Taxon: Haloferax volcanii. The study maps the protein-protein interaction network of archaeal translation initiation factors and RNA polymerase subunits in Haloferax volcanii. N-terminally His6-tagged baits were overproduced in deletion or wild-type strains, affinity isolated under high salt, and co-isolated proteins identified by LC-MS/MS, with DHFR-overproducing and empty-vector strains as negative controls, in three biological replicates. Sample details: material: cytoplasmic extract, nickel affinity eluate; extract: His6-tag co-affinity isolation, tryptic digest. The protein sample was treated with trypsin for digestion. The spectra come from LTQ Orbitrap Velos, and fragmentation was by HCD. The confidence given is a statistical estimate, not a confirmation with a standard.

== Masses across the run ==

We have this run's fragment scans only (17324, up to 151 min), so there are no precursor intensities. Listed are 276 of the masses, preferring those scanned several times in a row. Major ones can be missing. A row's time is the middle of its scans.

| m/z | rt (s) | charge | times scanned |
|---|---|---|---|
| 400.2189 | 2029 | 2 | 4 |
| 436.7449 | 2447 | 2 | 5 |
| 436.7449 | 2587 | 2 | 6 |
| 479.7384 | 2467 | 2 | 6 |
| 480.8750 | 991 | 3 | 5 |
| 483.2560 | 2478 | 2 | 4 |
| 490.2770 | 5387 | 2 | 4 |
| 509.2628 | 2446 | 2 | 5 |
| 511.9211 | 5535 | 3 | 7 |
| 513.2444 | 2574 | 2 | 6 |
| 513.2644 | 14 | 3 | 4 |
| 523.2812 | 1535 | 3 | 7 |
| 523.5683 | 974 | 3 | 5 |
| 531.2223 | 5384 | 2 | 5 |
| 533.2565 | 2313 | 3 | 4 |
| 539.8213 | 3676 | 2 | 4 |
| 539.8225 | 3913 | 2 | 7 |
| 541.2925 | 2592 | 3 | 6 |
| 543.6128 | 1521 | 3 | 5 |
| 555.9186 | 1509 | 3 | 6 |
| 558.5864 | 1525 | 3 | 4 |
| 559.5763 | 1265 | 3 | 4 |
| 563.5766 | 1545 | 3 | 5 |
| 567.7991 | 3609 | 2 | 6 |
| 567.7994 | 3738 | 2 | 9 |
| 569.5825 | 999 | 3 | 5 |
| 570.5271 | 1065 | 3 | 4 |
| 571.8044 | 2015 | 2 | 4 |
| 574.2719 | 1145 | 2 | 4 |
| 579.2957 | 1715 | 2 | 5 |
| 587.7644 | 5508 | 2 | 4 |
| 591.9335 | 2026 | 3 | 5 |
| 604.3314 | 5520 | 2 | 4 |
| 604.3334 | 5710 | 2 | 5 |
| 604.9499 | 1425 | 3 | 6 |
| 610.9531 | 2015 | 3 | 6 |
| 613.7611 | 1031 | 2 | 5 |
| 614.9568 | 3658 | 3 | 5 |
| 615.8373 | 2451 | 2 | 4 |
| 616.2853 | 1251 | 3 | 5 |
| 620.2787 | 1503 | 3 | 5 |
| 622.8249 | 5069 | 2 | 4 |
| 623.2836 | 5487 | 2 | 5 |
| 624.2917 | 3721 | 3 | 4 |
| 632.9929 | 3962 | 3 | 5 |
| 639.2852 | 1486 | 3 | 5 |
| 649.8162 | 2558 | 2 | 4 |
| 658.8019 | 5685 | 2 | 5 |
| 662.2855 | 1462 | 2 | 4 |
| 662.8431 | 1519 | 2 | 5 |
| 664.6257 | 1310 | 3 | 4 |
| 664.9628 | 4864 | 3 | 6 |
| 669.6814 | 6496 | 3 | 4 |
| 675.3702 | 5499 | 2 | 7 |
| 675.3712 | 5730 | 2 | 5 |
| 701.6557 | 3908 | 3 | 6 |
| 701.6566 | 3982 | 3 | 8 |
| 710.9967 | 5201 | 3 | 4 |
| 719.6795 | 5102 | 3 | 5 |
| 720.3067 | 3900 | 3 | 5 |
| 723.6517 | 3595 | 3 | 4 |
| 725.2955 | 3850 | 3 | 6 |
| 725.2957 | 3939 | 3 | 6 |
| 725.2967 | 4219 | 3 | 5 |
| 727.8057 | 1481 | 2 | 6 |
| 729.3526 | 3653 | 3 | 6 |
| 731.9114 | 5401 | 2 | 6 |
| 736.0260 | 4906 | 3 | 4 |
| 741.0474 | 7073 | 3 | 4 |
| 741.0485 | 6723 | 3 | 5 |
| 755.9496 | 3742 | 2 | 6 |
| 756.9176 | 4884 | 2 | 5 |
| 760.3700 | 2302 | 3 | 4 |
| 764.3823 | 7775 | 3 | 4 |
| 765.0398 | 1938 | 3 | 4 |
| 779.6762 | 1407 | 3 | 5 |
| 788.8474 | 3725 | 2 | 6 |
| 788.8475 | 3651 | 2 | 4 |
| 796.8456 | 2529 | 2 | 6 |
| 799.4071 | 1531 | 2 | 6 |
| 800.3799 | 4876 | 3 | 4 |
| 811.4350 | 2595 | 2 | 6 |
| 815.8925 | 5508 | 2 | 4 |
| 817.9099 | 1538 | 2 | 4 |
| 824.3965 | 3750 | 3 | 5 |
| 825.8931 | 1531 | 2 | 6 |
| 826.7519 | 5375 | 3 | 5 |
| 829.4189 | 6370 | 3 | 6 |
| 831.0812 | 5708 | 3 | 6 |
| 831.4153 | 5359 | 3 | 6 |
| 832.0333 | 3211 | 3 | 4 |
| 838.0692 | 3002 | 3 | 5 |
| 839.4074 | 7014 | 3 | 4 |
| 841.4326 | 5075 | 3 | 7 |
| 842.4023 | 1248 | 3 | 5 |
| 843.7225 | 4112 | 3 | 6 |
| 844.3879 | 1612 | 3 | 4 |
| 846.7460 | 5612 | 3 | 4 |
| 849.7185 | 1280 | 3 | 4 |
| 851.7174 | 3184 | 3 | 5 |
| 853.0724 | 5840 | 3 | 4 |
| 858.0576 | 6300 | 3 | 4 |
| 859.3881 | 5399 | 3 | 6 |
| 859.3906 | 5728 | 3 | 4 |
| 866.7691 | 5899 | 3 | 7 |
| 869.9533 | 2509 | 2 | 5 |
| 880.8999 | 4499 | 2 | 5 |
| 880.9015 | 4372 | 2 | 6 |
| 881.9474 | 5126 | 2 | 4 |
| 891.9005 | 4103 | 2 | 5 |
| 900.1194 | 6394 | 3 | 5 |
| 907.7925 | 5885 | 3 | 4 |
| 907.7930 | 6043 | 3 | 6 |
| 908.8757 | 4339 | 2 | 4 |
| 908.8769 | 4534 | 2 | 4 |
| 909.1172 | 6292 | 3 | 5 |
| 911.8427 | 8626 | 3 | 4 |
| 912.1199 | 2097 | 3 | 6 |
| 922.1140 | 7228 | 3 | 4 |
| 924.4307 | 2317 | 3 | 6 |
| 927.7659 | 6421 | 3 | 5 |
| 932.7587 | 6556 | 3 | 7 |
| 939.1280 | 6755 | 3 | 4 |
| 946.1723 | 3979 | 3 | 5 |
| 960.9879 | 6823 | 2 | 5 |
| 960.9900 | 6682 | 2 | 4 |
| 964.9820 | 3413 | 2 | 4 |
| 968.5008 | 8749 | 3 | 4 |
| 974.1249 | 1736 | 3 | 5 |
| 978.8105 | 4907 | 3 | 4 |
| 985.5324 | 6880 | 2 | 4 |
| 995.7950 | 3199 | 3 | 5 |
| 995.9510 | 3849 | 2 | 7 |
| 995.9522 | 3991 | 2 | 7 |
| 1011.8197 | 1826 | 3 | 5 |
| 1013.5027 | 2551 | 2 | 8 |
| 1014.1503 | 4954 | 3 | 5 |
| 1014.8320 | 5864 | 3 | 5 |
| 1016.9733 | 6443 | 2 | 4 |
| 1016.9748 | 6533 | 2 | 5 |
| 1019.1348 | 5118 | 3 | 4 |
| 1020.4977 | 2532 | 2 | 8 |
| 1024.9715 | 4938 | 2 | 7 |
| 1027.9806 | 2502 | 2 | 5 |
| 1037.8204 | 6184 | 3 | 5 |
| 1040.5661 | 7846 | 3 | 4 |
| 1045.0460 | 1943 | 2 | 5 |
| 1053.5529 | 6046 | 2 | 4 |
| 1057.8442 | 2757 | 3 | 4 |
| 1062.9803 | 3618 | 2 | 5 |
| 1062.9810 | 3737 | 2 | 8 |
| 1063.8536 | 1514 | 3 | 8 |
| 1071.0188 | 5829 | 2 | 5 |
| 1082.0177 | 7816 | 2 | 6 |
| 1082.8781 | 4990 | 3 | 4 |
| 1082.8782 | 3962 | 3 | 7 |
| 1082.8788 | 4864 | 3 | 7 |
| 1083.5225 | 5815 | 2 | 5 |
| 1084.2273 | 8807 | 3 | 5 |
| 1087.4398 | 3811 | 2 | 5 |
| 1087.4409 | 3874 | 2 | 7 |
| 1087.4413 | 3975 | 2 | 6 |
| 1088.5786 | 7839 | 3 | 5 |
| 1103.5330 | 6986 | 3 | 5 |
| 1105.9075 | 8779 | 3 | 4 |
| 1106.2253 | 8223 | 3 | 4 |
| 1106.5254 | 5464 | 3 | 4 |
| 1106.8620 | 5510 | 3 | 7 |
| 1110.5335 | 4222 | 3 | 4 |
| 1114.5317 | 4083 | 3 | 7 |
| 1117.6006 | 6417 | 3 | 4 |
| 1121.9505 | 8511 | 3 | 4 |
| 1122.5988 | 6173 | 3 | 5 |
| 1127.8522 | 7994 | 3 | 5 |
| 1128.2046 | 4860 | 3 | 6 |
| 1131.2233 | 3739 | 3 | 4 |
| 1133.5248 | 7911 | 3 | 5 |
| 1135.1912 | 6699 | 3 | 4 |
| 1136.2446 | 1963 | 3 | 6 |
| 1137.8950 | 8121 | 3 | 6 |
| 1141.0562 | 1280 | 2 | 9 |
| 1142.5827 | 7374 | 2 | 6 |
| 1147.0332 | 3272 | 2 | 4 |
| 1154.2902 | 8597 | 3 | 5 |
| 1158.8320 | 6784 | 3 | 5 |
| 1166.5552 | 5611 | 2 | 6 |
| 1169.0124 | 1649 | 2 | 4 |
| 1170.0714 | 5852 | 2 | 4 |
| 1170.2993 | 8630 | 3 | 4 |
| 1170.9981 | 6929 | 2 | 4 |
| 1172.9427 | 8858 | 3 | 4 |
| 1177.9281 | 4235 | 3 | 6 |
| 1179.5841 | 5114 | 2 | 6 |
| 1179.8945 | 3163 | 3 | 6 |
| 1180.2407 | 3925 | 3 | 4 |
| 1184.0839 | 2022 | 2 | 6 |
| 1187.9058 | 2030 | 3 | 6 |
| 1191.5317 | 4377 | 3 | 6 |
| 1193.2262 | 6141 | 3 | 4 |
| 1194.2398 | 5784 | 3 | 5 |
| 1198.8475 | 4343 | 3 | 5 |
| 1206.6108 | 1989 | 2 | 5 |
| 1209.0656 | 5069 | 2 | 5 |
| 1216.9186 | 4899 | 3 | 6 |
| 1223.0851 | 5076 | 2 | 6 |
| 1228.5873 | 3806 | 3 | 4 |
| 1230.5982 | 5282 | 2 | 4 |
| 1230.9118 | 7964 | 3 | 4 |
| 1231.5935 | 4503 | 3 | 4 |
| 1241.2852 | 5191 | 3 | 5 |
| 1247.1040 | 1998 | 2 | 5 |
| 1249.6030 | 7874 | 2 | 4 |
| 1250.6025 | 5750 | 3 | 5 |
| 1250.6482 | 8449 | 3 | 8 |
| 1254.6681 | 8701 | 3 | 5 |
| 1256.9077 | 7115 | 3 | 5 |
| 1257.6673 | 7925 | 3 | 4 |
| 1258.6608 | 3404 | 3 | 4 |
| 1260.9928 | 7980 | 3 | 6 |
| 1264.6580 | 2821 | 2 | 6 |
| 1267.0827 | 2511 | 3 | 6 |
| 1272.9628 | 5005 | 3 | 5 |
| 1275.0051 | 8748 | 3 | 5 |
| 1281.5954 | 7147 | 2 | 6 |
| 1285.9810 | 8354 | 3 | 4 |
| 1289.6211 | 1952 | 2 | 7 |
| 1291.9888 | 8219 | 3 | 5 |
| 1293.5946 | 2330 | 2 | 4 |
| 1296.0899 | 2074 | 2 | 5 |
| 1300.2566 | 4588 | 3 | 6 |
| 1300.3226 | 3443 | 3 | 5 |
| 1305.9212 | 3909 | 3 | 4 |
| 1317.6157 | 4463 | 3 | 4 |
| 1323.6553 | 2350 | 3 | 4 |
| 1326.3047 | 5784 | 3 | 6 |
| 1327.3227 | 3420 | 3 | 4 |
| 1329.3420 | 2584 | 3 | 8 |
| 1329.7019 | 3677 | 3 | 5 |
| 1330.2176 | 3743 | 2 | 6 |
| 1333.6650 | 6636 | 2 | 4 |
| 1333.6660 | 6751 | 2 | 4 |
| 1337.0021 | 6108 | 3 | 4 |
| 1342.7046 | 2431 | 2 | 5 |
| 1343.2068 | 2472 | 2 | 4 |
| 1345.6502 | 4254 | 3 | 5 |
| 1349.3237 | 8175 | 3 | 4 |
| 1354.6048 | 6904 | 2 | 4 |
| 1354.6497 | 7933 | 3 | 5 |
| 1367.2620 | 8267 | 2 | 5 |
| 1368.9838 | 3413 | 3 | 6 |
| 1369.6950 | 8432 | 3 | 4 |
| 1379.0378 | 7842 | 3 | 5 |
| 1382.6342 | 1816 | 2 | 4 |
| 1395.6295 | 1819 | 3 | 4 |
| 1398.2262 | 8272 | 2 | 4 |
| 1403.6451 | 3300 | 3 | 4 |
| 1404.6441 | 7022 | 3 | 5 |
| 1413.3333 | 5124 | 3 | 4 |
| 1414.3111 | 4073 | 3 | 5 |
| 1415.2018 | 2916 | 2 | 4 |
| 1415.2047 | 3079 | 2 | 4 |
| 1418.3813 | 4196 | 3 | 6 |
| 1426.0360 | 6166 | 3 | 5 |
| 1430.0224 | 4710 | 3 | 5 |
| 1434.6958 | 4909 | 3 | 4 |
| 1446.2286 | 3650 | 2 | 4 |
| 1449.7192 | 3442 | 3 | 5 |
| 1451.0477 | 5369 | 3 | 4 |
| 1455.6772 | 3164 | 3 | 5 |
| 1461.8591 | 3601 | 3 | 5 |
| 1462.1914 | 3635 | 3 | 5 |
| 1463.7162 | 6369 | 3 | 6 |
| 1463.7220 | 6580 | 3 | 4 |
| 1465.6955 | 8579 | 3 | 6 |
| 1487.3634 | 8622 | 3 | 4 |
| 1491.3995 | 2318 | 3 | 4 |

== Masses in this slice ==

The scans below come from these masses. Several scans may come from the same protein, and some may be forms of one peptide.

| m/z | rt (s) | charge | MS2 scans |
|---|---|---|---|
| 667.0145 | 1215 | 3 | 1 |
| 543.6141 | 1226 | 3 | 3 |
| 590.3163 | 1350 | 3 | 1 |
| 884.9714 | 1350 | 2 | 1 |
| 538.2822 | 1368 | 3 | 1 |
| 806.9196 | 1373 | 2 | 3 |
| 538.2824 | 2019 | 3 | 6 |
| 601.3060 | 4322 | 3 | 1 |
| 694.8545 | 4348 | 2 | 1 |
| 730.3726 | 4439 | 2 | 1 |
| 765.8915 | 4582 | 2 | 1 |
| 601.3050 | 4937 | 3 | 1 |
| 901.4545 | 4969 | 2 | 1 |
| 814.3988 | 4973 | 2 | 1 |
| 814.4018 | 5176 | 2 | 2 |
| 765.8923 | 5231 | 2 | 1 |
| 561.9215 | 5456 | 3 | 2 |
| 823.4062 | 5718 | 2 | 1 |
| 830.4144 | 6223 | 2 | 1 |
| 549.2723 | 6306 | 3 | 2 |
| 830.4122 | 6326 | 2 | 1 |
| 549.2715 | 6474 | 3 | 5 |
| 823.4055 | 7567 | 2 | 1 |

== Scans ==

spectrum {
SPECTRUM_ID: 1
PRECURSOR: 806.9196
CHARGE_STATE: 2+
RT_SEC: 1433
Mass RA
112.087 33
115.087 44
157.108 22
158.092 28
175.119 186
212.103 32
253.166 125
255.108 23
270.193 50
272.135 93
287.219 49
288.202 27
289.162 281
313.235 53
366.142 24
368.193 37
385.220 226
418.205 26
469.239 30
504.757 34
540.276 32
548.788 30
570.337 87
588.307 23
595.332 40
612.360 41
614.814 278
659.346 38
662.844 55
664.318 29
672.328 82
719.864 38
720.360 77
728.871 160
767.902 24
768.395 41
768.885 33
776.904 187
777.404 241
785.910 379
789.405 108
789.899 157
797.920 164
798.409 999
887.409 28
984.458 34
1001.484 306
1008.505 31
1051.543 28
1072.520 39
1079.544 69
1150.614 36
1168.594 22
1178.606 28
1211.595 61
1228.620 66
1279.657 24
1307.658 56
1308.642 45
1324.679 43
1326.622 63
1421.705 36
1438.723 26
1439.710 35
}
Fragment ions:
175.119: y1 +R
289.162: y2 +N
418.205: y3 +E
588.307: y5 +AV
659.346: y6 +A
1001.484: y9 +PNM
1228.620: y11 +AR
614.814: y11++
672.328: y12++ +D
270.193: b2 +LR
385.220: b3 +D
612.360: b5 +AR
548.788: b10++
1324.679: b12 +VE
662.844: b12++
1438.723: b13 +N
719.864: b13++
157.108: y1-H2O
158.092: y1-NH3
272.135: y2-NH3
887.409: y8-NH3
984.458: y9-NH3
1211.595: y11-NH3
1326.622: y12-NH3
253.166: b2-NH3
368.193: b3-NH3
595.332: b5-NH3
469.239: b8-NH3++
1008.505: b9-NH3
504.757: b9-NH3++
1079.544: b10-NH3
540.276: b10-NH3++
1178.606: b11-NH3
1307.658: b12-NH3
1421.705: b13-NH3
797.920: precursor-H2O++
798.409: precursor-NH3++
212.103: PN internal
112.087: imm. R-NH3
Possible sequences:
- LRDARPNMAAVENR	95%

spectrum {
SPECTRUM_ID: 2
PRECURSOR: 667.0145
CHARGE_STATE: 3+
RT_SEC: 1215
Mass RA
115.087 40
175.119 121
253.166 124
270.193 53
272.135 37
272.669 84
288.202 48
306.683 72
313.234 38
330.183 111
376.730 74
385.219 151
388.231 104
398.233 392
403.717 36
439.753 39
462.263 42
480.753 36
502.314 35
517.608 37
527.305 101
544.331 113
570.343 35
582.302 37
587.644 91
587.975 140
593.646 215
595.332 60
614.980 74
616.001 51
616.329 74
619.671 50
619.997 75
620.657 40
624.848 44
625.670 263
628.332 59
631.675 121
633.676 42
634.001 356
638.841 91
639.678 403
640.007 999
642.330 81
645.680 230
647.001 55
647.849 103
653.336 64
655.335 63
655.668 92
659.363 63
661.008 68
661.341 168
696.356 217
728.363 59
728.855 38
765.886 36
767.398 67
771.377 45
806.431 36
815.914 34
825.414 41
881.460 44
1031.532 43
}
Relative to scan 1, the neutral mass is about 386.20 Da heavier. Recurring here: that scan's b2, b3 and y1.
Fragment ions:
175.119: y1 +R
388.231: y3 +VN
544.331: y4 +R
272.669: y4++
659.363: y5 +N[Deamidated]
330.183: y5++
270.193: b2 +LR
385.219: b3 +D
306.683: b5++ +AR
728.363: b13++
272.135: y2-NH3
527.305: y4-NH3
642.330: y5-NH3
771.377: y6-NH3
253.166: b2-NH3
595.332: b5-NH3
806.431: b7-NH3
403.717: b7-NH3++
645.680: precursor-CH4SO+++
661.008: precursor-H2O+++
661.341: precursor-NH3+++
Possible sequences:
- LRDARPNM[Oxidation]AAVEN[Deamidated]RVNR	70%

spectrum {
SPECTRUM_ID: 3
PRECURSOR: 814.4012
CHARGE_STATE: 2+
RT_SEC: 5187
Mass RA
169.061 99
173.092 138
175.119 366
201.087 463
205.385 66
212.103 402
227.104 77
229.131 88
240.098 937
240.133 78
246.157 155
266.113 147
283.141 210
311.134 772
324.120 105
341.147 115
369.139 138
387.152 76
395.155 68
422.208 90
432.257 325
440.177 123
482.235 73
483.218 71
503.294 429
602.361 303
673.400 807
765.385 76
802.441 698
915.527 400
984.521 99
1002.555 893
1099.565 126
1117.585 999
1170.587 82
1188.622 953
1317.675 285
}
Fragment ions:
175.119: y1 +R
246.157: y2 +A
432.257: y4 +SV
503.294: y5 +A
602.361: y6 +V
673.400: y7 +A
802.441: y8 +E
915.527: y9 +L
1002.555: y10 +S
1117.585: y11 +D
1188.622: y12 +A
1317.675: y13 +E
169.061: b2 +D[Dehydrated]A
240.098: b3 +A
311.134: b4 +A
440.177: b5 +E
229.131: y2-NH3
1099.565: y11-H2O
212.103: a3
283.141: a4
173.092: AE-CO internal
201.087: AE internal
387.152: AEAD internal
Possible sequences:
- D[Dehydrated]AAAEADSLEAVASVAR	85%

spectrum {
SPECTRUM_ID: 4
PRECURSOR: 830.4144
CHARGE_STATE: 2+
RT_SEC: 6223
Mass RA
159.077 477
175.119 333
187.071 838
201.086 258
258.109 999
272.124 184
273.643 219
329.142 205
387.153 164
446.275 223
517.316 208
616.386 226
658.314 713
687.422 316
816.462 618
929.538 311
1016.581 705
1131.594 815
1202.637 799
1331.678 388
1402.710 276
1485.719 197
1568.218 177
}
Fragment ions: no assignments
Possible sequences: unidentified

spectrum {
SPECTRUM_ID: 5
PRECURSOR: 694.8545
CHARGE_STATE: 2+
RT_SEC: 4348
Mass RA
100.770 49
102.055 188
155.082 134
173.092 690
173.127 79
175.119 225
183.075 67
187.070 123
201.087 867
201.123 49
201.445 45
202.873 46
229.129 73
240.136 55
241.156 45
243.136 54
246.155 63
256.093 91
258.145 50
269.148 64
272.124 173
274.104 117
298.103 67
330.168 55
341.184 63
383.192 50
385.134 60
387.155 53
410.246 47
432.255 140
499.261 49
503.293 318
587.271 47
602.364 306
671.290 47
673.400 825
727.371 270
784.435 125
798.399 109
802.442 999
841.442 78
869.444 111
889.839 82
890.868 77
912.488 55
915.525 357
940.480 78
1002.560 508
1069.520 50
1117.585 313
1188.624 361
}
Against scan 3, the neutral mass is about 239.09 Da lighter. The peaks in common include that scan's y5, y6, y7, y8, y9, y10, y11 and y12. Shifted by that mass: that scan's b5 to 201.087 (b2 here).
Fragment ions:
175.119: y1 +R
246.155: y2 +A
432.255: y4 +SV
503.293: y5 +A
602.364: y6 +V
673.400: y7 +A
802.442: y8 +E
915.525: y9 +L
1002.560: y10 +S
1117.585: y11 +D
1188.624: y12 +A
201.087: b2 +AE
272.124: b3 +A
387.155: b4 +D
587.271: b6 +SL
229.129: y2-NH3
784.435: y8-H2O
183.075: b2-H2O
173.092: a2
173.127: SL-CO internal
187.070: AD internal
201.123: SL internal
240.136: VAS-H2O internal
243.136: LE internal
256.093: ADS-H2O internal
258.145: VAS internal
274.104: ADS internal
330.168: SLE internal
102.055: imm. E
Possible sequences:
- AEADSLEAVASVAR	99%

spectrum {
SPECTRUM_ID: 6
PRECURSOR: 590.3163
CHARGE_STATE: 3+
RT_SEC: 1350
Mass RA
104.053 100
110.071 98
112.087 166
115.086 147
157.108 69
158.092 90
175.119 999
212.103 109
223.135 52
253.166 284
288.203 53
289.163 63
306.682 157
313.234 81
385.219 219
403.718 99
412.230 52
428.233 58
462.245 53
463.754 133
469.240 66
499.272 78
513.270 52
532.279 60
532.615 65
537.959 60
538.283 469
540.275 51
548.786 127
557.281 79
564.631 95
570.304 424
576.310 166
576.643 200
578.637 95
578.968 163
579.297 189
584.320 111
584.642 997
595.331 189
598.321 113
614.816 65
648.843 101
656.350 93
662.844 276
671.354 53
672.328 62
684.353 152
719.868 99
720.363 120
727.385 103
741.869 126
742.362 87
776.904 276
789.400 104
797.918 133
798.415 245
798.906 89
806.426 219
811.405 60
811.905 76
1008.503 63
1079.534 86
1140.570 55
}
Fragment ions: no assignments
Possible sequences: no peptide assigned

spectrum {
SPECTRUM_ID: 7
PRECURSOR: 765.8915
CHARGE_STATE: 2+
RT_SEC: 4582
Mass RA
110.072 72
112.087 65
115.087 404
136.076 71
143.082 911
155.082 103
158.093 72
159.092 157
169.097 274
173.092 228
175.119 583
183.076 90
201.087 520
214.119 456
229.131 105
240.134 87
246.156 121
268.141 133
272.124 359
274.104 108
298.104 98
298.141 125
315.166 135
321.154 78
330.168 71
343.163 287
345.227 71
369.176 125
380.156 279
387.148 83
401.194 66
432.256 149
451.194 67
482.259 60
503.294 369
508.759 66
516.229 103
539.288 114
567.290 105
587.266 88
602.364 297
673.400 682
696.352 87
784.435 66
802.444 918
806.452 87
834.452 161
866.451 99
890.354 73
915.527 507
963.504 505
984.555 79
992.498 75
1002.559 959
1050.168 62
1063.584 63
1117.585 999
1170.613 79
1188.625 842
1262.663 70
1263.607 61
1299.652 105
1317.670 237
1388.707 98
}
Relative to scan 5, the neutral mass is about 142.07 Da heavier. Recurring here: scan 5's y5, y6, y7, y8, y9, y10, y11 and y12. Moved by the same mass: scan 5's b2 to 343.163 (b4 here).
Fragment ions:
175.119: y1 +R
246.156: y2 +A
345.227: y3 +V
432.256: y4 +S
503.294: y5 +A
602.364: y6 +V
673.400: y7 +A
802.444: y8 +E
915.527: y9 +L
1002.559: y10 +S
1117.585: y11 +D
1188.625: y12 +A
1317.670: y13 +E
1388.707: y14 +A
143.082: b2 +AA
214.119: b3 +A
343.163: b4 +E
158.093: y1-NH3
229.131: y2-NH3
784.435: y8-H2O
984.555: y10-H2O
1170.613: y12-H2O
1299.652: y13-H2O
115.087: a2
315.166: a4
173.092: AE-CO internal
183.076: AE-H2O internal
201.087: AE internal
272.124: AAE internal
274.104: ADS internal
330.168: SLE internal
112.087: imm. R-NH3
Possible sequences:
- AAAEADSLEAVASVAR	99%

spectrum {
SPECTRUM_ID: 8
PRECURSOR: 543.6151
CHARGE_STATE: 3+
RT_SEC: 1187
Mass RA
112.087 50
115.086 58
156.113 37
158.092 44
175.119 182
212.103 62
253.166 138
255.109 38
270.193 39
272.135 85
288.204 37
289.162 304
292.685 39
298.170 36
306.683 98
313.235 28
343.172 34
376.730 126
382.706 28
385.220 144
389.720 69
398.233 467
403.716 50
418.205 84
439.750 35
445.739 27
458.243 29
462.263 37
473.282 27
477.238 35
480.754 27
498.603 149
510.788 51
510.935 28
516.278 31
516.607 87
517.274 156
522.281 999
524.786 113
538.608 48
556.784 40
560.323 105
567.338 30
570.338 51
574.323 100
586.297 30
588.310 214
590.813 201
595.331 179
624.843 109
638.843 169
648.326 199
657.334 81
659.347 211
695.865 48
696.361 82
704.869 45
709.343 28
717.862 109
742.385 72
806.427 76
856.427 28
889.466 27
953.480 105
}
Compared with scan 1, this peptide measures about 16.00 Da heavier. Shared peaks include that scan's b2, b3, y1, y2, y3, y5 and y6. Shifted by that mass, divided by the ion's charge: that scan's b10++ to 556.784.
Fragment ions:
175.119: y1 +R
289.162: y2 +N
418.205: y3 +E
517.274: y4 +V
588.310: y5 +A
659.347: y6 +A
270.193: b2 +LR
385.220: b3 +D
306.683: b5++ +AR
556.784: b10++
158.092: y1-NH3
272.135: y2-NH3
742.385: y7-CH4SO
856.427: y8-CH4SO
953.480: y9-CH4SO
253.166: b2-NH3
595.331: b5-NH3
298.170: b5-NH3++
806.427: b7-NH3
403.716: b7-NH3++
477.238: b8-NH3++
522.281: precursor-CH4SO+++
343.172: RDA internal
112.087: imm. R-NH3
Possible sequences:
- LRDARPNM[Oxidation]AAVENR	99%

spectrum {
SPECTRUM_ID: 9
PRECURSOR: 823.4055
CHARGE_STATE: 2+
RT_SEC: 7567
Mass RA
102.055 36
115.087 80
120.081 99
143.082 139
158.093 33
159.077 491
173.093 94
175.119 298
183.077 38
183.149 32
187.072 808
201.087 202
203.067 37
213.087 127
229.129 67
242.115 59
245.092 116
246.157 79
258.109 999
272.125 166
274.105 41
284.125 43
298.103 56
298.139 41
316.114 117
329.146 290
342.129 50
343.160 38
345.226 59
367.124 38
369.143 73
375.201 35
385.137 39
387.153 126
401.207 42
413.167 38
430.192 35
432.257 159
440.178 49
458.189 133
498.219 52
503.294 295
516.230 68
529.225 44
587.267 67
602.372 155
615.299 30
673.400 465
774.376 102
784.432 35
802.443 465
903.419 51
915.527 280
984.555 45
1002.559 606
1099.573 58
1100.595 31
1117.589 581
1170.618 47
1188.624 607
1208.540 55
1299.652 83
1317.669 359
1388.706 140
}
Relative to scan 3, the neutral mass is about 18.01 Da heavier. Shared peaks include that scan's y5, y7, y8, y9, y10, y11, y12 and y13. Shifted by that mass: scan 3's b2 to 187.072, b3 to 258.109, b4 to 329.146, b5 to 458.189.
Fragment ions:
175.119: y1 +R
246.157: y2 +A
345.226: y3 +V
432.257: y4 +S
503.294: y5 +A
673.400: y7 +AV
802.443: y8 +E
915.527: y9 +L
1002.559: y10 +S
1117.589: y11 +D
1188.624: y12 +A
1317.669: y13 +E
1388.706: y14 +A
187.072: b2 +DA
258.109: b3 +A
329.146: b4 +A
458.189: b5 +E
529.225: b6 +A
158.093: y1-NH3
229.129: y2-NH3
784.432: y8-H2O
984.555: y10-H2O
1099.573: y11-H2O
1170.618: y12-H2O
1299.652: y13-H2O
440.178: b5-H2O
159.077: a2
430.192: a5
115.087: AA-CO internal
143.082: AA internal
173.093: AE-CO internal
183.077: AE-H2O internal
201.087: AE internal
203.067: DS internal
272.125: AAE internal
274.105: ADS internal
298.103: EAD-H2O internal
316.114: EAD internal
343.160: AAAE internal
387.153: AEAD internal
401.207: SLEA internal
102.055: imm. E
Possible sequences:
- DAAAEADSLEAVASVAR	99%

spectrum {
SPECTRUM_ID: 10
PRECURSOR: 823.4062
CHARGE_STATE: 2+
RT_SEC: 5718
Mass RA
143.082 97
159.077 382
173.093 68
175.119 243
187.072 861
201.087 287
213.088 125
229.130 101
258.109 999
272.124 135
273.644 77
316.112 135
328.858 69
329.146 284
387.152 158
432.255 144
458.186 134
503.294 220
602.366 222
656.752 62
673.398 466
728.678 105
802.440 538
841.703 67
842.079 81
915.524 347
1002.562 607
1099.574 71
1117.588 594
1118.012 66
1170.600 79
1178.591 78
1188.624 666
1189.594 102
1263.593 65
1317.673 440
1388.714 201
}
The same precursor as scan 9, but 31 min earlier. Recurring here: scan 9's y7, y8, y9, y10, y11, y12, y13 and y14.
Fragment ions:
175.119: y1 +R
432.255: y4 +SVA
503.294: y5 +A
602.366: y6 +V
673.398: y7 +A
802.440: y8 +E
915.524: y9 +L
1002.562: y10 +S
1117.588: y11 +D
1188.624: y12 +A
1317.673: y13 +E
1388.714: y14 +A
187.072: b2 +DA
258.109: b3 +A
329.146: b4 +A
458.186: b5 +E
229.130: y2-NH3
1099.574: y11-H2O
1170.600: y12-H2O
159.077: a2
143.082: AA internal
173.093: AE-CO internal
201.087: AE internal
272.124: AAE internal
316.112: EAD internal
387.152: AEAD internal
Possible sequences:
- DAAAEADSLEAVASVAR	99%

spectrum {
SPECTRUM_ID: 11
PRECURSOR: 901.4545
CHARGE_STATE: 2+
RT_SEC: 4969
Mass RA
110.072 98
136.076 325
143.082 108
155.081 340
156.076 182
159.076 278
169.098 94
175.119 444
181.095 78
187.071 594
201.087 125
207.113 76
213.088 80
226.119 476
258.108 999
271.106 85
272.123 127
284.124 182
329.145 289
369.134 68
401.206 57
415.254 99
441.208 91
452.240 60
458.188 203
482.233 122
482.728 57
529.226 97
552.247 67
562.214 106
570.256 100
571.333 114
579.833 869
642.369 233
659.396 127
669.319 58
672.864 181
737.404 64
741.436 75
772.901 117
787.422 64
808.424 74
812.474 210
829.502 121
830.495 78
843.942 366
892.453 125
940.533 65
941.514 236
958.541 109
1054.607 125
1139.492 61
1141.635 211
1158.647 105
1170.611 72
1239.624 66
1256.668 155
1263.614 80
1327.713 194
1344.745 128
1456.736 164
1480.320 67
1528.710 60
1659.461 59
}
Compared with scan 10, this peptide measures about 156.10 Da heavier. The peaks in common include that scan's b2, b3, b4, b5 and y1. Shifted by that mass: that scan's y5 to 659.396 (y6 here), y7 to 829.502 (y8 here), y8 to 958.541 (y9 here), y10 to 1158.647 (y11 here).
Fragment ions:
175.119: y1 +R
659.396: y6
829.502: y8 +AV
958.541: y9 +E
1158.647: y11 +SL
579.833: y11++
672.864: y13++ +AD
772.901: y15++ +AE
808.424: y16++ +A
843.942: y17++ +A
187.071: b2 +DA
258.108: b3 +A
329.145: b4 +A
458.188: b5 +E
529.226: b6 +A
571.333: y5-NH3
642.369: y6-NH3
741.436: y7-NH3
812.474: y8-NH3
940.533: y9-H2O
941.514: y9-NH3
1054.607: y10-NH3
1141.635: y11-NH3
1256.668: y12-NH3
1456.736: y14-NH3
159.076: a2
892.453: precursor-H2O++
143.082: AA internal
201.087: AE internal
272.123: AAE internal
401.206: SLEA internal
Possible sequences:
- DAAAEADSLEAVASVARR	99%

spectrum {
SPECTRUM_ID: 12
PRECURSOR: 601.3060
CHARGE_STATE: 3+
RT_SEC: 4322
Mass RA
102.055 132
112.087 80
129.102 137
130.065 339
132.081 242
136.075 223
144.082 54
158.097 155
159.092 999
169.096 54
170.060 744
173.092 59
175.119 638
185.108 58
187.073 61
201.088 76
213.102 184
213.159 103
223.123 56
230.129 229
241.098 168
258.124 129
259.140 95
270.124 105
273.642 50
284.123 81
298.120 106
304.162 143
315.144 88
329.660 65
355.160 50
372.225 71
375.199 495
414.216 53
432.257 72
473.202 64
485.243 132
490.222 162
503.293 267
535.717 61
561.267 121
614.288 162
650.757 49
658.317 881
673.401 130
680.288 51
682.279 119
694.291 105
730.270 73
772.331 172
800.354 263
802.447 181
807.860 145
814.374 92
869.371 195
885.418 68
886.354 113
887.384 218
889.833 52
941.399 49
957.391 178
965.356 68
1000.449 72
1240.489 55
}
Against scan 10, this peptide measures about 156.10 Da heavier. Recurring here: scan 10's y1, y4, y5, y7 and y8. Shifted by that mass: scan 10's b4 to 485.243 (b5 here), b5 to 614.288 (b6 here).
Fragment ions:
175.119: y1 +R
432.257: y4 +SVA
503.293: y5 +A
673.401: y7 +AV
802.447: y8 +E
485.243: b5
614.288: b6 +E
800.354: b8 +AD
887.384: b9 +S
869.371: b9-H2O
102.055: imm. E
112.087: imm. R-NH3
Possible sequences:
- RDAAAEADSLEAVASVAR	99%

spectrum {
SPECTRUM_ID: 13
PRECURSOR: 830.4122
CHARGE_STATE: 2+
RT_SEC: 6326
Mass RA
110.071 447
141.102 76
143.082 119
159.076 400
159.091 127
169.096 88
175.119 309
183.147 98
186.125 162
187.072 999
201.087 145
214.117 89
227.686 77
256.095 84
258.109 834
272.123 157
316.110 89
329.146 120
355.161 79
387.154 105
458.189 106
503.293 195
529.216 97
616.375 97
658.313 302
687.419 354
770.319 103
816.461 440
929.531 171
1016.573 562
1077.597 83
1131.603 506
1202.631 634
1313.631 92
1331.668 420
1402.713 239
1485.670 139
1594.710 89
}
Fragment ions: no assignments
Possible sequences: unidentified

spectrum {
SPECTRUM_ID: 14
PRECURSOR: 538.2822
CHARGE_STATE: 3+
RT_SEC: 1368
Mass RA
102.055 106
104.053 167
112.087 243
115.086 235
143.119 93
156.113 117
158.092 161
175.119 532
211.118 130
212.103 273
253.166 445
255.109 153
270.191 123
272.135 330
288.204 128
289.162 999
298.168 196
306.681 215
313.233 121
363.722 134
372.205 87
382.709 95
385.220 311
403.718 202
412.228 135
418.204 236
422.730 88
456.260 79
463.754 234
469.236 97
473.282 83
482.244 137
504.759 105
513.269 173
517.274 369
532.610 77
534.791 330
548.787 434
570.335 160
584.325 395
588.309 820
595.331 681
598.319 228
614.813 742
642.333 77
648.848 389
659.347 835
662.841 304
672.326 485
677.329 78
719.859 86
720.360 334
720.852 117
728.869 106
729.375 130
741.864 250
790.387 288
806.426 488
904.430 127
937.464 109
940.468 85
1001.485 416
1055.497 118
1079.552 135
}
The same neutral mass as scan 1, in a different charge state. Recurring here: that scan's y1, y2, y3, y5, y6, y9, y11++ and y12++.
Fragment ions:
175.119: y1 +R
289.162: y2 +N
418.204: y3 +E
517.274: y4 +V
588.309: y5 +A
659.347: y6 +A
790.387: y7 +M
904.430: y8 +N
1001.485: y9 +P
614.813: y11++ +AR
672.326: y12++ +D
270.191: b2 +LR
385.220: b3 +D
456.260: b4 +A
306.681: b5++ +R
412.228: b7++ +PN
513.269: b9++ +MA
548.787: b10++ +A
598.319: b11++ +V
662.841: b12++ +E
719.859: b13++ +N
158.092: y1-NH3
272.135: y2-NH3
741.864: y13-NH3++
253.166: b2-NH3
595.331: b5-NH3
298.168: b5-NH3++
806.426: b7-NH3
403.718: b7-NH3++
937.464: b8-NH3
469.236: b8-NH3++
504.759: b9-NH3++
532.610: precursor-NH3+++
212.103: PN internal
102.055: imm. E
104.053: imm. M
112.087: imm. R-NH3
Possible sequences:
- LRDARPNMAAVENR	99%

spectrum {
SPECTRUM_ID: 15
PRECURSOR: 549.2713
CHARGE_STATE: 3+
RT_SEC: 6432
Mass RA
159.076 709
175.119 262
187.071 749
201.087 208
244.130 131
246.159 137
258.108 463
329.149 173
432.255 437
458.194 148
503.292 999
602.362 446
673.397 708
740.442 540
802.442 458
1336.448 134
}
The same neutral mass as scan 9, at another charge, but 19 min earlier. Recurring here: scan 9's b4, b5, y1, y2, y4, y5, y7 and y8.
Fragment ions:
175.119: y1 +R
246.159: y2 +A
432.255: y4 +SV
503.292: y5 +A
602.362: y6 +V
673.397: y7 +A
802.442: y8 +E
187.071: b2 +DA
258.108: b3 +A
329.149: b4 +A
458.194: b5 +E
159.076: a2
201.087: AE internal
Possible sequences:
- DAAAEADSLEAVASVAR	99%

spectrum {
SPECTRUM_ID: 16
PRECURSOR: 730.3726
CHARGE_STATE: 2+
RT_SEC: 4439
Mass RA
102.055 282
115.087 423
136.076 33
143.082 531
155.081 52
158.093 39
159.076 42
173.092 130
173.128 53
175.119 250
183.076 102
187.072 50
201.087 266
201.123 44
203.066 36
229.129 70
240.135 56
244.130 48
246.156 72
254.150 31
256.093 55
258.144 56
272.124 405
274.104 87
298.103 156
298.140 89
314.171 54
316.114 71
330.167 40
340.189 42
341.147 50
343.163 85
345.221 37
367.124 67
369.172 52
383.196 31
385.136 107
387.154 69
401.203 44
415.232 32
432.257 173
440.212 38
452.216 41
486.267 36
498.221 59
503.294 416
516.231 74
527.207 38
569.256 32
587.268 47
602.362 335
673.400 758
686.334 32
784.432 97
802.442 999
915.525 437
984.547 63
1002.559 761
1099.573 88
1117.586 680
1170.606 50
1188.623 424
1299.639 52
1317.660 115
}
Against scan 5, this peptide measures about 71.04 Da heavier. The peaks in common include that scan's y5, y6, y7, y8, y9, y10, y11 and y12. Moved by the same mass: scan 5's b2 to 272.124 (b3 here), b3 to 343.163 (b4 here).
Fragment ions:
175.119: y1 +R
246.156: y2 +A
345.221: y3 +V
432.257: y4 +S
503.294: y5 +A
602.362: y6 +V
673.400: y7 +A
802.442: y8 +E
915.525: y9 +L
1002.559: y10 +S
1117.586: y11 +D
1188.623: y12 +A
1317.660: y13 +E
143.082: b2 +AA
272.124: b3 +E
343.163: b4 +A
158.093: y1-NH3
229.129: y2-NH3
415.232: y4-NH3
486.267: y5-NH3
784.432: y8-H2O
984.547: y10-H2O
1099.573: y11-H2O
1170.606: y12-H2O
527.207: b6-H2O
115.087: a2
244.130: a3
159.076: AS internal
173.092: AE-CO internal
173.128: SL-CO internal
183.076: AE-H2O internal
187.072: AD internal
201.087: AE internal
201.123: SL internal
203.066: DS internal
240.135: VAS-H2O internal
256.093: ADS-H2O internal
258.144: VAS internal
274.104: ADS internal
298.103: EAD-H2O internal
314.171: LEA internal
316.114: EAD internal
330.167: SLE internal
387.154: AEAD internal
401.203: SLEA internal
102.055: imm. E
Possible sequences:
- AAEADSLEAVASVAR	99%

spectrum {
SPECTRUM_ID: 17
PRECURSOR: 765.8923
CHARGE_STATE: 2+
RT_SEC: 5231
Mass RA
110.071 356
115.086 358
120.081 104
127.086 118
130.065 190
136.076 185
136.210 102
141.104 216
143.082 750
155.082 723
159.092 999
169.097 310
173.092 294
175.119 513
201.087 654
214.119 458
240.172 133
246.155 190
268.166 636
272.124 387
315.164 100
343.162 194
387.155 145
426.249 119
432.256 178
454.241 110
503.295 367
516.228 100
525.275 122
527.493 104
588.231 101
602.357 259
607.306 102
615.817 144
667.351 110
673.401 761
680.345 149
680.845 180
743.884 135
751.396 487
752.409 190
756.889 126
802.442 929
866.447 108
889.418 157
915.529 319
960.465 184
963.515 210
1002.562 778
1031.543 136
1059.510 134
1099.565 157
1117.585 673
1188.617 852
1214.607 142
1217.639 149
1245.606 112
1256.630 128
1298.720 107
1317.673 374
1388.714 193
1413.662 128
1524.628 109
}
Same precursor as scan 7, but 11 min later. Recurring here: that scan's y7, y8, y9, y10, y11, y12, y13 and y14.
Fragment ions:
175.119: y1 +R
246.155: y2 +A
432.256: y4 +SV
503.295: y5 +A
602.357: y6 +V
673.401: y7 +A
802.442: y8 +E
915.529: y9 +L
1002.562: y10 +S
1117.585: y11 +D
1188.617: y12 +A
1317.673: y13 +E
1388.714: y14 +A
143.082: b2 +AA
214.119: b3 +A
343.162: b4 +E
1099.565: y11-H2O
115.086: a2
756.889: precursor-H2O++
173.092: AE-CO internal
201.087: AE internal
272.124: AAE internal
Possible sequences:
- AAAEADSLEAVASVAR	99%

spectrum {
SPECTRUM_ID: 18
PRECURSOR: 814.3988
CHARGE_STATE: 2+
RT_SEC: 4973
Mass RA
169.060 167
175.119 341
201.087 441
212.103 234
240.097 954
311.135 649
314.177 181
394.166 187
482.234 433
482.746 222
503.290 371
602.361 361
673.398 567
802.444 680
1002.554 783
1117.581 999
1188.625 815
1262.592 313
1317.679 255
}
The same precursor as scan 3, but 4 min earlier. The peaks in common include that scan's y5, y6, y7, y8, y10, y11, y12 and y13.
Fragment ions:
175.119: y1 +R
503.290: y5
602.361: y6 +V
673.398: y7 +A
802.444: y8 +E
1002.554: y10 +SL
1117.581: y11 +D
1188.625: y12 +A
1317.679: y13 +E
169.060: b2 +D[Dehydrated]A
240.097: b3 +A
311.135: b4 +A
212.103: a3
201.087: AE internal
Possible sequences:
- D[Dehydrated]AAAEADSLEAVASVAR	90%

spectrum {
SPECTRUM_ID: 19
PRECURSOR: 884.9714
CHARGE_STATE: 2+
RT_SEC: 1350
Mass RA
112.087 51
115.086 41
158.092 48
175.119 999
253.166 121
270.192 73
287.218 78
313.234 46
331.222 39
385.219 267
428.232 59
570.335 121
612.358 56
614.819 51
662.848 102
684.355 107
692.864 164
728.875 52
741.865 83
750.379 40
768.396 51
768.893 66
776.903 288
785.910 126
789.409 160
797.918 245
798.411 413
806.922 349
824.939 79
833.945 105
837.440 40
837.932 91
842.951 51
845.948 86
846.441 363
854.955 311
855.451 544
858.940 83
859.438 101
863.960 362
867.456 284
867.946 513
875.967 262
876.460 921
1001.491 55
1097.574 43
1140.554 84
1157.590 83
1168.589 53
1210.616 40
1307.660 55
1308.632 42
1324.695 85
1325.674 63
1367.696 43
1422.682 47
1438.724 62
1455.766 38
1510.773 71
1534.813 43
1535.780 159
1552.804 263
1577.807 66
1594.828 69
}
Against scan 14, the neutral mass is about 156.10 Da heavier. Recurring here: scan 14's y1, y9 and y11++. Shifted by that mass, divided by the ion's charge: scan 14's b4 to 612.358 (b5 here), b13++ to 797.918 (b14++ here), y12++ to 750.379 (y13++ here).
Fragment ions:
175.119: y1 +R
1001.491: y9
1157.590: y10 +R
614.819: y11++ +A
750.379: y13++ +RD
806.922: y14++ +L
270.192: b2 +RL
612.358: b5 +RDA
1594.828: b14
797.918: b14++
158.092: y1-NH3
1140.554: y10-NH3
1210.616: y11-H2O
741.865: y13-NH3++
798.411: y14-NH3++
253.166: b2-NH3
1577.807: b14-NH3
789.409: b14-NH3++
875.967: precursor-H2O++
876.460: precursor-NH3++
385.219: LRD internal
112.087: imm. R-NH3
Possible sequences:
- RLRDARPNMAAVENR	80%
- RLDRARPNMAAVENR	10%
The order of two neighbouring residues is in doubt.

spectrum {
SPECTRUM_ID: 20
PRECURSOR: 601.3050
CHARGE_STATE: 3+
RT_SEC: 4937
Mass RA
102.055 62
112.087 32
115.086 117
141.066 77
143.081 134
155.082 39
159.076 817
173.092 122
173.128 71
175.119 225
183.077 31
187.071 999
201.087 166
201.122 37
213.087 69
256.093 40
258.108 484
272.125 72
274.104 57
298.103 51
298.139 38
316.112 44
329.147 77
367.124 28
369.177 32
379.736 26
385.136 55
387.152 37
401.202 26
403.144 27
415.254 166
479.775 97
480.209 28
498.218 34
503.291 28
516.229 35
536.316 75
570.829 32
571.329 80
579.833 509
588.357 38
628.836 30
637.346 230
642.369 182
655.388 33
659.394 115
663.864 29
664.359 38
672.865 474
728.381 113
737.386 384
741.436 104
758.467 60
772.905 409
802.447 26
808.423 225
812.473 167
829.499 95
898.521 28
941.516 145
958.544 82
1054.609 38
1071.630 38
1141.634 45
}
The same neutral mass as scan 11, at another charge. Shared peaks include scan 11's y1, y6, y8, y9, y11++, y13++, y15++ and y16++.
Fragment ions:
175.119: y1 +R
588.357: y5
659.394: y6 +A
758.467: y7 +V
379.736: y7++
829.499: y8 +A
415.254: y8++
958.544: y9 +E
479.775: y9++
1071.630: y10 +L
536.316: y10++
579.833: y11++ +S
637.346: y12++ +D
672.865: y13++ +A
737.386: y14++ +E
772.905: y15++ +A
808.423: y16++ +A
187.071: b2 +DA
258.108: b3 +A
329.147: b4 +A
571.329: y5-NH3
642.369: y6-NH3
741.436: y7-NH3
812.473: y8-NH3
941.516: y9-NH3
1054.609: y10-NH3
1141.634: y11-NH3
570.829: y11-H2O++
628.836: y12-NH3++
663.864: y13-H2O++
728.381: y14-H2O++
159.076: a2
115.086: AA-CO internal
143.081: AA internal
173.092: AE-CO internal
173.128: SL-CO internal
183.077: AE-H2O internal
201.087: AE internal
201.122: SL internal
256.093: ADS-H2O internal
272.125: AAE internal
274.104: ADS internal
298.103: EAD-H2O internal
316.112: EAD internal
387.152: AEAD internal
401.202: SLEA internal
403.144: EADS internal
102.055: imm. E
112.087: imm. R-NH3
Possible sequences:
- DAAAEADSLEAVASVARR	99%

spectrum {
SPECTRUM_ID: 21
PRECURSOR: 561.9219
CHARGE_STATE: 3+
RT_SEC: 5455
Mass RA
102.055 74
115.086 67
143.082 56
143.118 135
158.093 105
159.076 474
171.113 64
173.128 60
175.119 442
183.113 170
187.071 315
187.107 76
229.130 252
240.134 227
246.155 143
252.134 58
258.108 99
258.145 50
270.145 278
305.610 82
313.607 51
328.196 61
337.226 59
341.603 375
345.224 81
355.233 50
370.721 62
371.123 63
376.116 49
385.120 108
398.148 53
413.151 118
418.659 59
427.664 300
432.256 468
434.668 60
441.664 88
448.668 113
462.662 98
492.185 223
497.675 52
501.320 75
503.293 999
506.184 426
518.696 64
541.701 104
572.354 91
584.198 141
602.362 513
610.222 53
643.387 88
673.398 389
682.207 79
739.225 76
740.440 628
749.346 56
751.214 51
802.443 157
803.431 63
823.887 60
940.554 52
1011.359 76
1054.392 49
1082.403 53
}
Compared with scan 10, this peptide measures about 37.95 Da heavier. Shared peaks include that scan's b2, b3, y1, y4, y5, y6, y7 and y8.
Fragment ions:
175.119: y1 +R
246.155: y2 +A
345.224: y3 +V
432.256: y4 +S
503.293: y5 +A
602.362: y6 +V
673.398: y7 +A
802.443: y8 +E
749.346: y15++
187.071: b2 +DA
258.108: b3 +A
1011.359: b10
1082.403: b11 +A
158.093: y1-NH3
229.130: y2-NH3
328.196: y3-NH3
751.214: b8-H2O
159.076: a2
115.086: AA-CO internal
143.082: AA internal
143.118: AV-CO internal
171.113: AV internal
187.107: SV internal
240.134: VAS-H2O internal
258.145: VAS internal
102.055: imm. E
Possible sequences:
- DAAAEADSLEAVASVAR with a calcium ion in place of two protons (+37.947 Da); the site is not settled	90%

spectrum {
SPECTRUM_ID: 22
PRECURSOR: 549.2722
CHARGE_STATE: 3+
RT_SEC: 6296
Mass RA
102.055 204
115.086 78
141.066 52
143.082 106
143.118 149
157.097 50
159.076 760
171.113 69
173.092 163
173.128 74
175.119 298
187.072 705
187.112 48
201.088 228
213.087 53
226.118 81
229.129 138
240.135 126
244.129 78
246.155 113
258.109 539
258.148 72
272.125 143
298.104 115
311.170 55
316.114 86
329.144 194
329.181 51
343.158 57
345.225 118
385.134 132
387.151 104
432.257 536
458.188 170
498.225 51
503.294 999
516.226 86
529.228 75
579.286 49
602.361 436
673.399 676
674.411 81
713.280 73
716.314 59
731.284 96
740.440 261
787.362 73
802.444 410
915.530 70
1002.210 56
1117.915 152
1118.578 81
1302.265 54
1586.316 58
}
Same neutral mass as scan 9, at another charge, but 21 min earlier. Shared peaks include scan 9's y1, y2, y3, y4, y5, y7, y8 and y9.
Fragment ions:
175.119: y1 +R
246.155: y2 +A
345.225: y3 +V
432.257: y4 +S
503.294: y5 +A
602.361: y6 +V
673.399: y7 +A
802.444: y8 +E
915.530: y9 +L
187.072: b2 +DA
258.109: b3 +A
329.144: b4 +A
458.188: b5 +E
529.228: b6 +A
731.284: b8 +DS
229.129: y2-NH3
713.280: b8-H2O
159.076: a2
115.086: AA-CO internal
143.082: AA internal
143.118: AV-CO internal
171.113: AV internal
173.092: AE-CO internal
201.088: AE internal
272.125: AAE internal
298.104: EAD-H2O internal
316.114: EAD internal
329.181: AVAS internal
387.151: AEAD internal
102.055: imm. E
Possible sequences:
- DAAAEADSLEAVASVAR	99%

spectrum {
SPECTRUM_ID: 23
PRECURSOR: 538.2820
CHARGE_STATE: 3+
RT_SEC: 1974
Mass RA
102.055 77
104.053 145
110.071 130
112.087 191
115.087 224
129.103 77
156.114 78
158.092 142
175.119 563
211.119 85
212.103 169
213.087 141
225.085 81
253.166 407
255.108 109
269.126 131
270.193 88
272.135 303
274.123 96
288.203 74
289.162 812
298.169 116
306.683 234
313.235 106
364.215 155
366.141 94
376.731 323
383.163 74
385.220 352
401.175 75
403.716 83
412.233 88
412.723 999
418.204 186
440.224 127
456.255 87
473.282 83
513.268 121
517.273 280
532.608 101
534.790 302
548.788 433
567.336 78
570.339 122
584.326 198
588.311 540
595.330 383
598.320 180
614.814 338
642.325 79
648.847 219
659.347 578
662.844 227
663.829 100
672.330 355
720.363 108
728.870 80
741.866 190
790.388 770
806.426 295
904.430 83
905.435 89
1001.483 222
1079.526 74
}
Same neutral mass as scan 1, at another charge, but 9 min later. The peaks in common include scan 1's y1, y2, y3, y5, y6, y9, y11++ and y12++.
Fragment ions:
175.119: y1 +R
289.162: y2 +N
418.204: y3 +E
517.273: y4 +V
588.311: y5 +A
659.347: y6 +A
790.388: y7 +M
904.430: y8 +N
1001.483: y9 +P
614.814: y11++ +AR
672.330: y12++ +D
270.193: b2 +LR
385.220: b3 +D
456.255: b4 +A
306.683: b5++ +R
412.233: b7++ +PN
513.268: b9++ +MA
548.788: b10++ +A
598.320: b11++ +V
662.844: b12++ +E
158.092: y1-NH3
272.135: y2-NH3
401.175: y3-NH3
642.325: y6-NH3
741.866: y13-NH3++
253.166: b2-NH3
595.330: b5-NH3
298.169: b5-NH3++
806.426: b7-NH3
403.716: b7-NH3++
532.608: precursor-NH3+++
212.103: PN internal
274.123: MAA internal
440.224: DARP internal
102.055: imm. E
104.053: imm. M
112.087: imm. R-NH3
905.435: y8 13C
Possible sequences:
- LRDARPNMAAVENR	99%

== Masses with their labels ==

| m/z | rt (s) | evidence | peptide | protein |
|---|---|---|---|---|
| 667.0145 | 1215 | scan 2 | LRDARPNM[Oxidation]AAVEN[Deamidated]RVNR (uncertain) | NUDIX domain-containing protein (A0A8T5C3S2), if the peptide is right |
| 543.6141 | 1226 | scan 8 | LRDARPNM[Oxidation]AAVENR | NUDIX domain-containing protein (A0A8T5C3S2) |
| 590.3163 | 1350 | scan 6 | not assigned | - |
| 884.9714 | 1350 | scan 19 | RLRDARPNMAAVENR (uncertain) | NUDIX domain-containing protein (A0A8T5C3S2), if the peptide is right |
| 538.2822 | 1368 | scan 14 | LRDARPNMAAVENR | NUDIX domain-containing protein (A0A8T5C3S2) |
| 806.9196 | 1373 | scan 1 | LRDARPNMAAVENR | NUDIX domain-containing protein (A0A8T5C3S2) |
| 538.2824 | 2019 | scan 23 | LRDARPNMAAVENR | NUDIX domain-containing protein (A0A8T5C3S2) |
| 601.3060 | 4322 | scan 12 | RDAAAEADSLEAVASVAR | NUDIX domain-containing protein (A0A8T5C3S2) |
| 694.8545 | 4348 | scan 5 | AEADSLEAVASVAR | NUDIX domain-containing protein (A0A8T5C3S2) |
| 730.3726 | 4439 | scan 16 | AAEADSLEAVASVAR | NUDIX domain-containing protein (A0A8T5C3S2) |
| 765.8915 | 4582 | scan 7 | AAAEADSLEAVASVAR | NUDIX domain-containing protein (A0A8T5C3S2) |
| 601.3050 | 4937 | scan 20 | DAAAEADSLEAVASVARR | NUDIX domain-containing protein (A0A8T5C3S2) |
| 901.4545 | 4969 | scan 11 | DAAAEADSLEAVASVARR | NUDIX domain-containing protein (A0A8T5C3S2) |
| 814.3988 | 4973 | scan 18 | D[Dehydrated]AAAEADSLEAVASVAR | NUDIX domain-containing protein (A0A8T5C3S2) |
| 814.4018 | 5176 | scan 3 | D[Dehydrated]AAAEADSLEAVASVAR | NUDIX domain-containing protein (A0A8T5C3S2) |
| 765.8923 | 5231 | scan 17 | AAAEADSLEAVASVAR | NUDIX domain-containing protein (A0A8T5C3S2) |
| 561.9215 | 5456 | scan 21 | DAAAEADSLEAVASVAR + a calcium ion in place of two protons (+37.947 Da) (site open) | NUDIX domain-containing protein (A0A8T5C3S2) |
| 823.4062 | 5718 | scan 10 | DAAAEADSLEAVASVAR | NUDIX domain-containing protein (A0A8T5C3S2) |
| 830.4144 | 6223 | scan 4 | not assigned | - |
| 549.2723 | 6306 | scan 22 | DAAAEADSLEAVASVAR | NUDIX domain-containing protein (A0A8T5C3S2) |
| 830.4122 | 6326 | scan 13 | not assigned | - |
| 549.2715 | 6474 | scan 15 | DAAAEADSLEAVASVAR | NUDIX domain-containing protein (A0A8T5C3S2) |
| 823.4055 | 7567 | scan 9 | DAAAEADSLEAVASVAR | NUDIX domain-containing protein (A0A8T5C3S2) |

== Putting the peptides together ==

- Scans 1, 3, 5, 7, 8, 9, 10, 11, 12, 14, 15, 16, 17, 18, 20, 21, 22 and 23: 7 peptides of NUDIX domain-containing protein (JK351_12485, A0A8T5C3S2). These scans cover residues 156-188 of its 413 residues. Scans 2 and 19 may belong here too.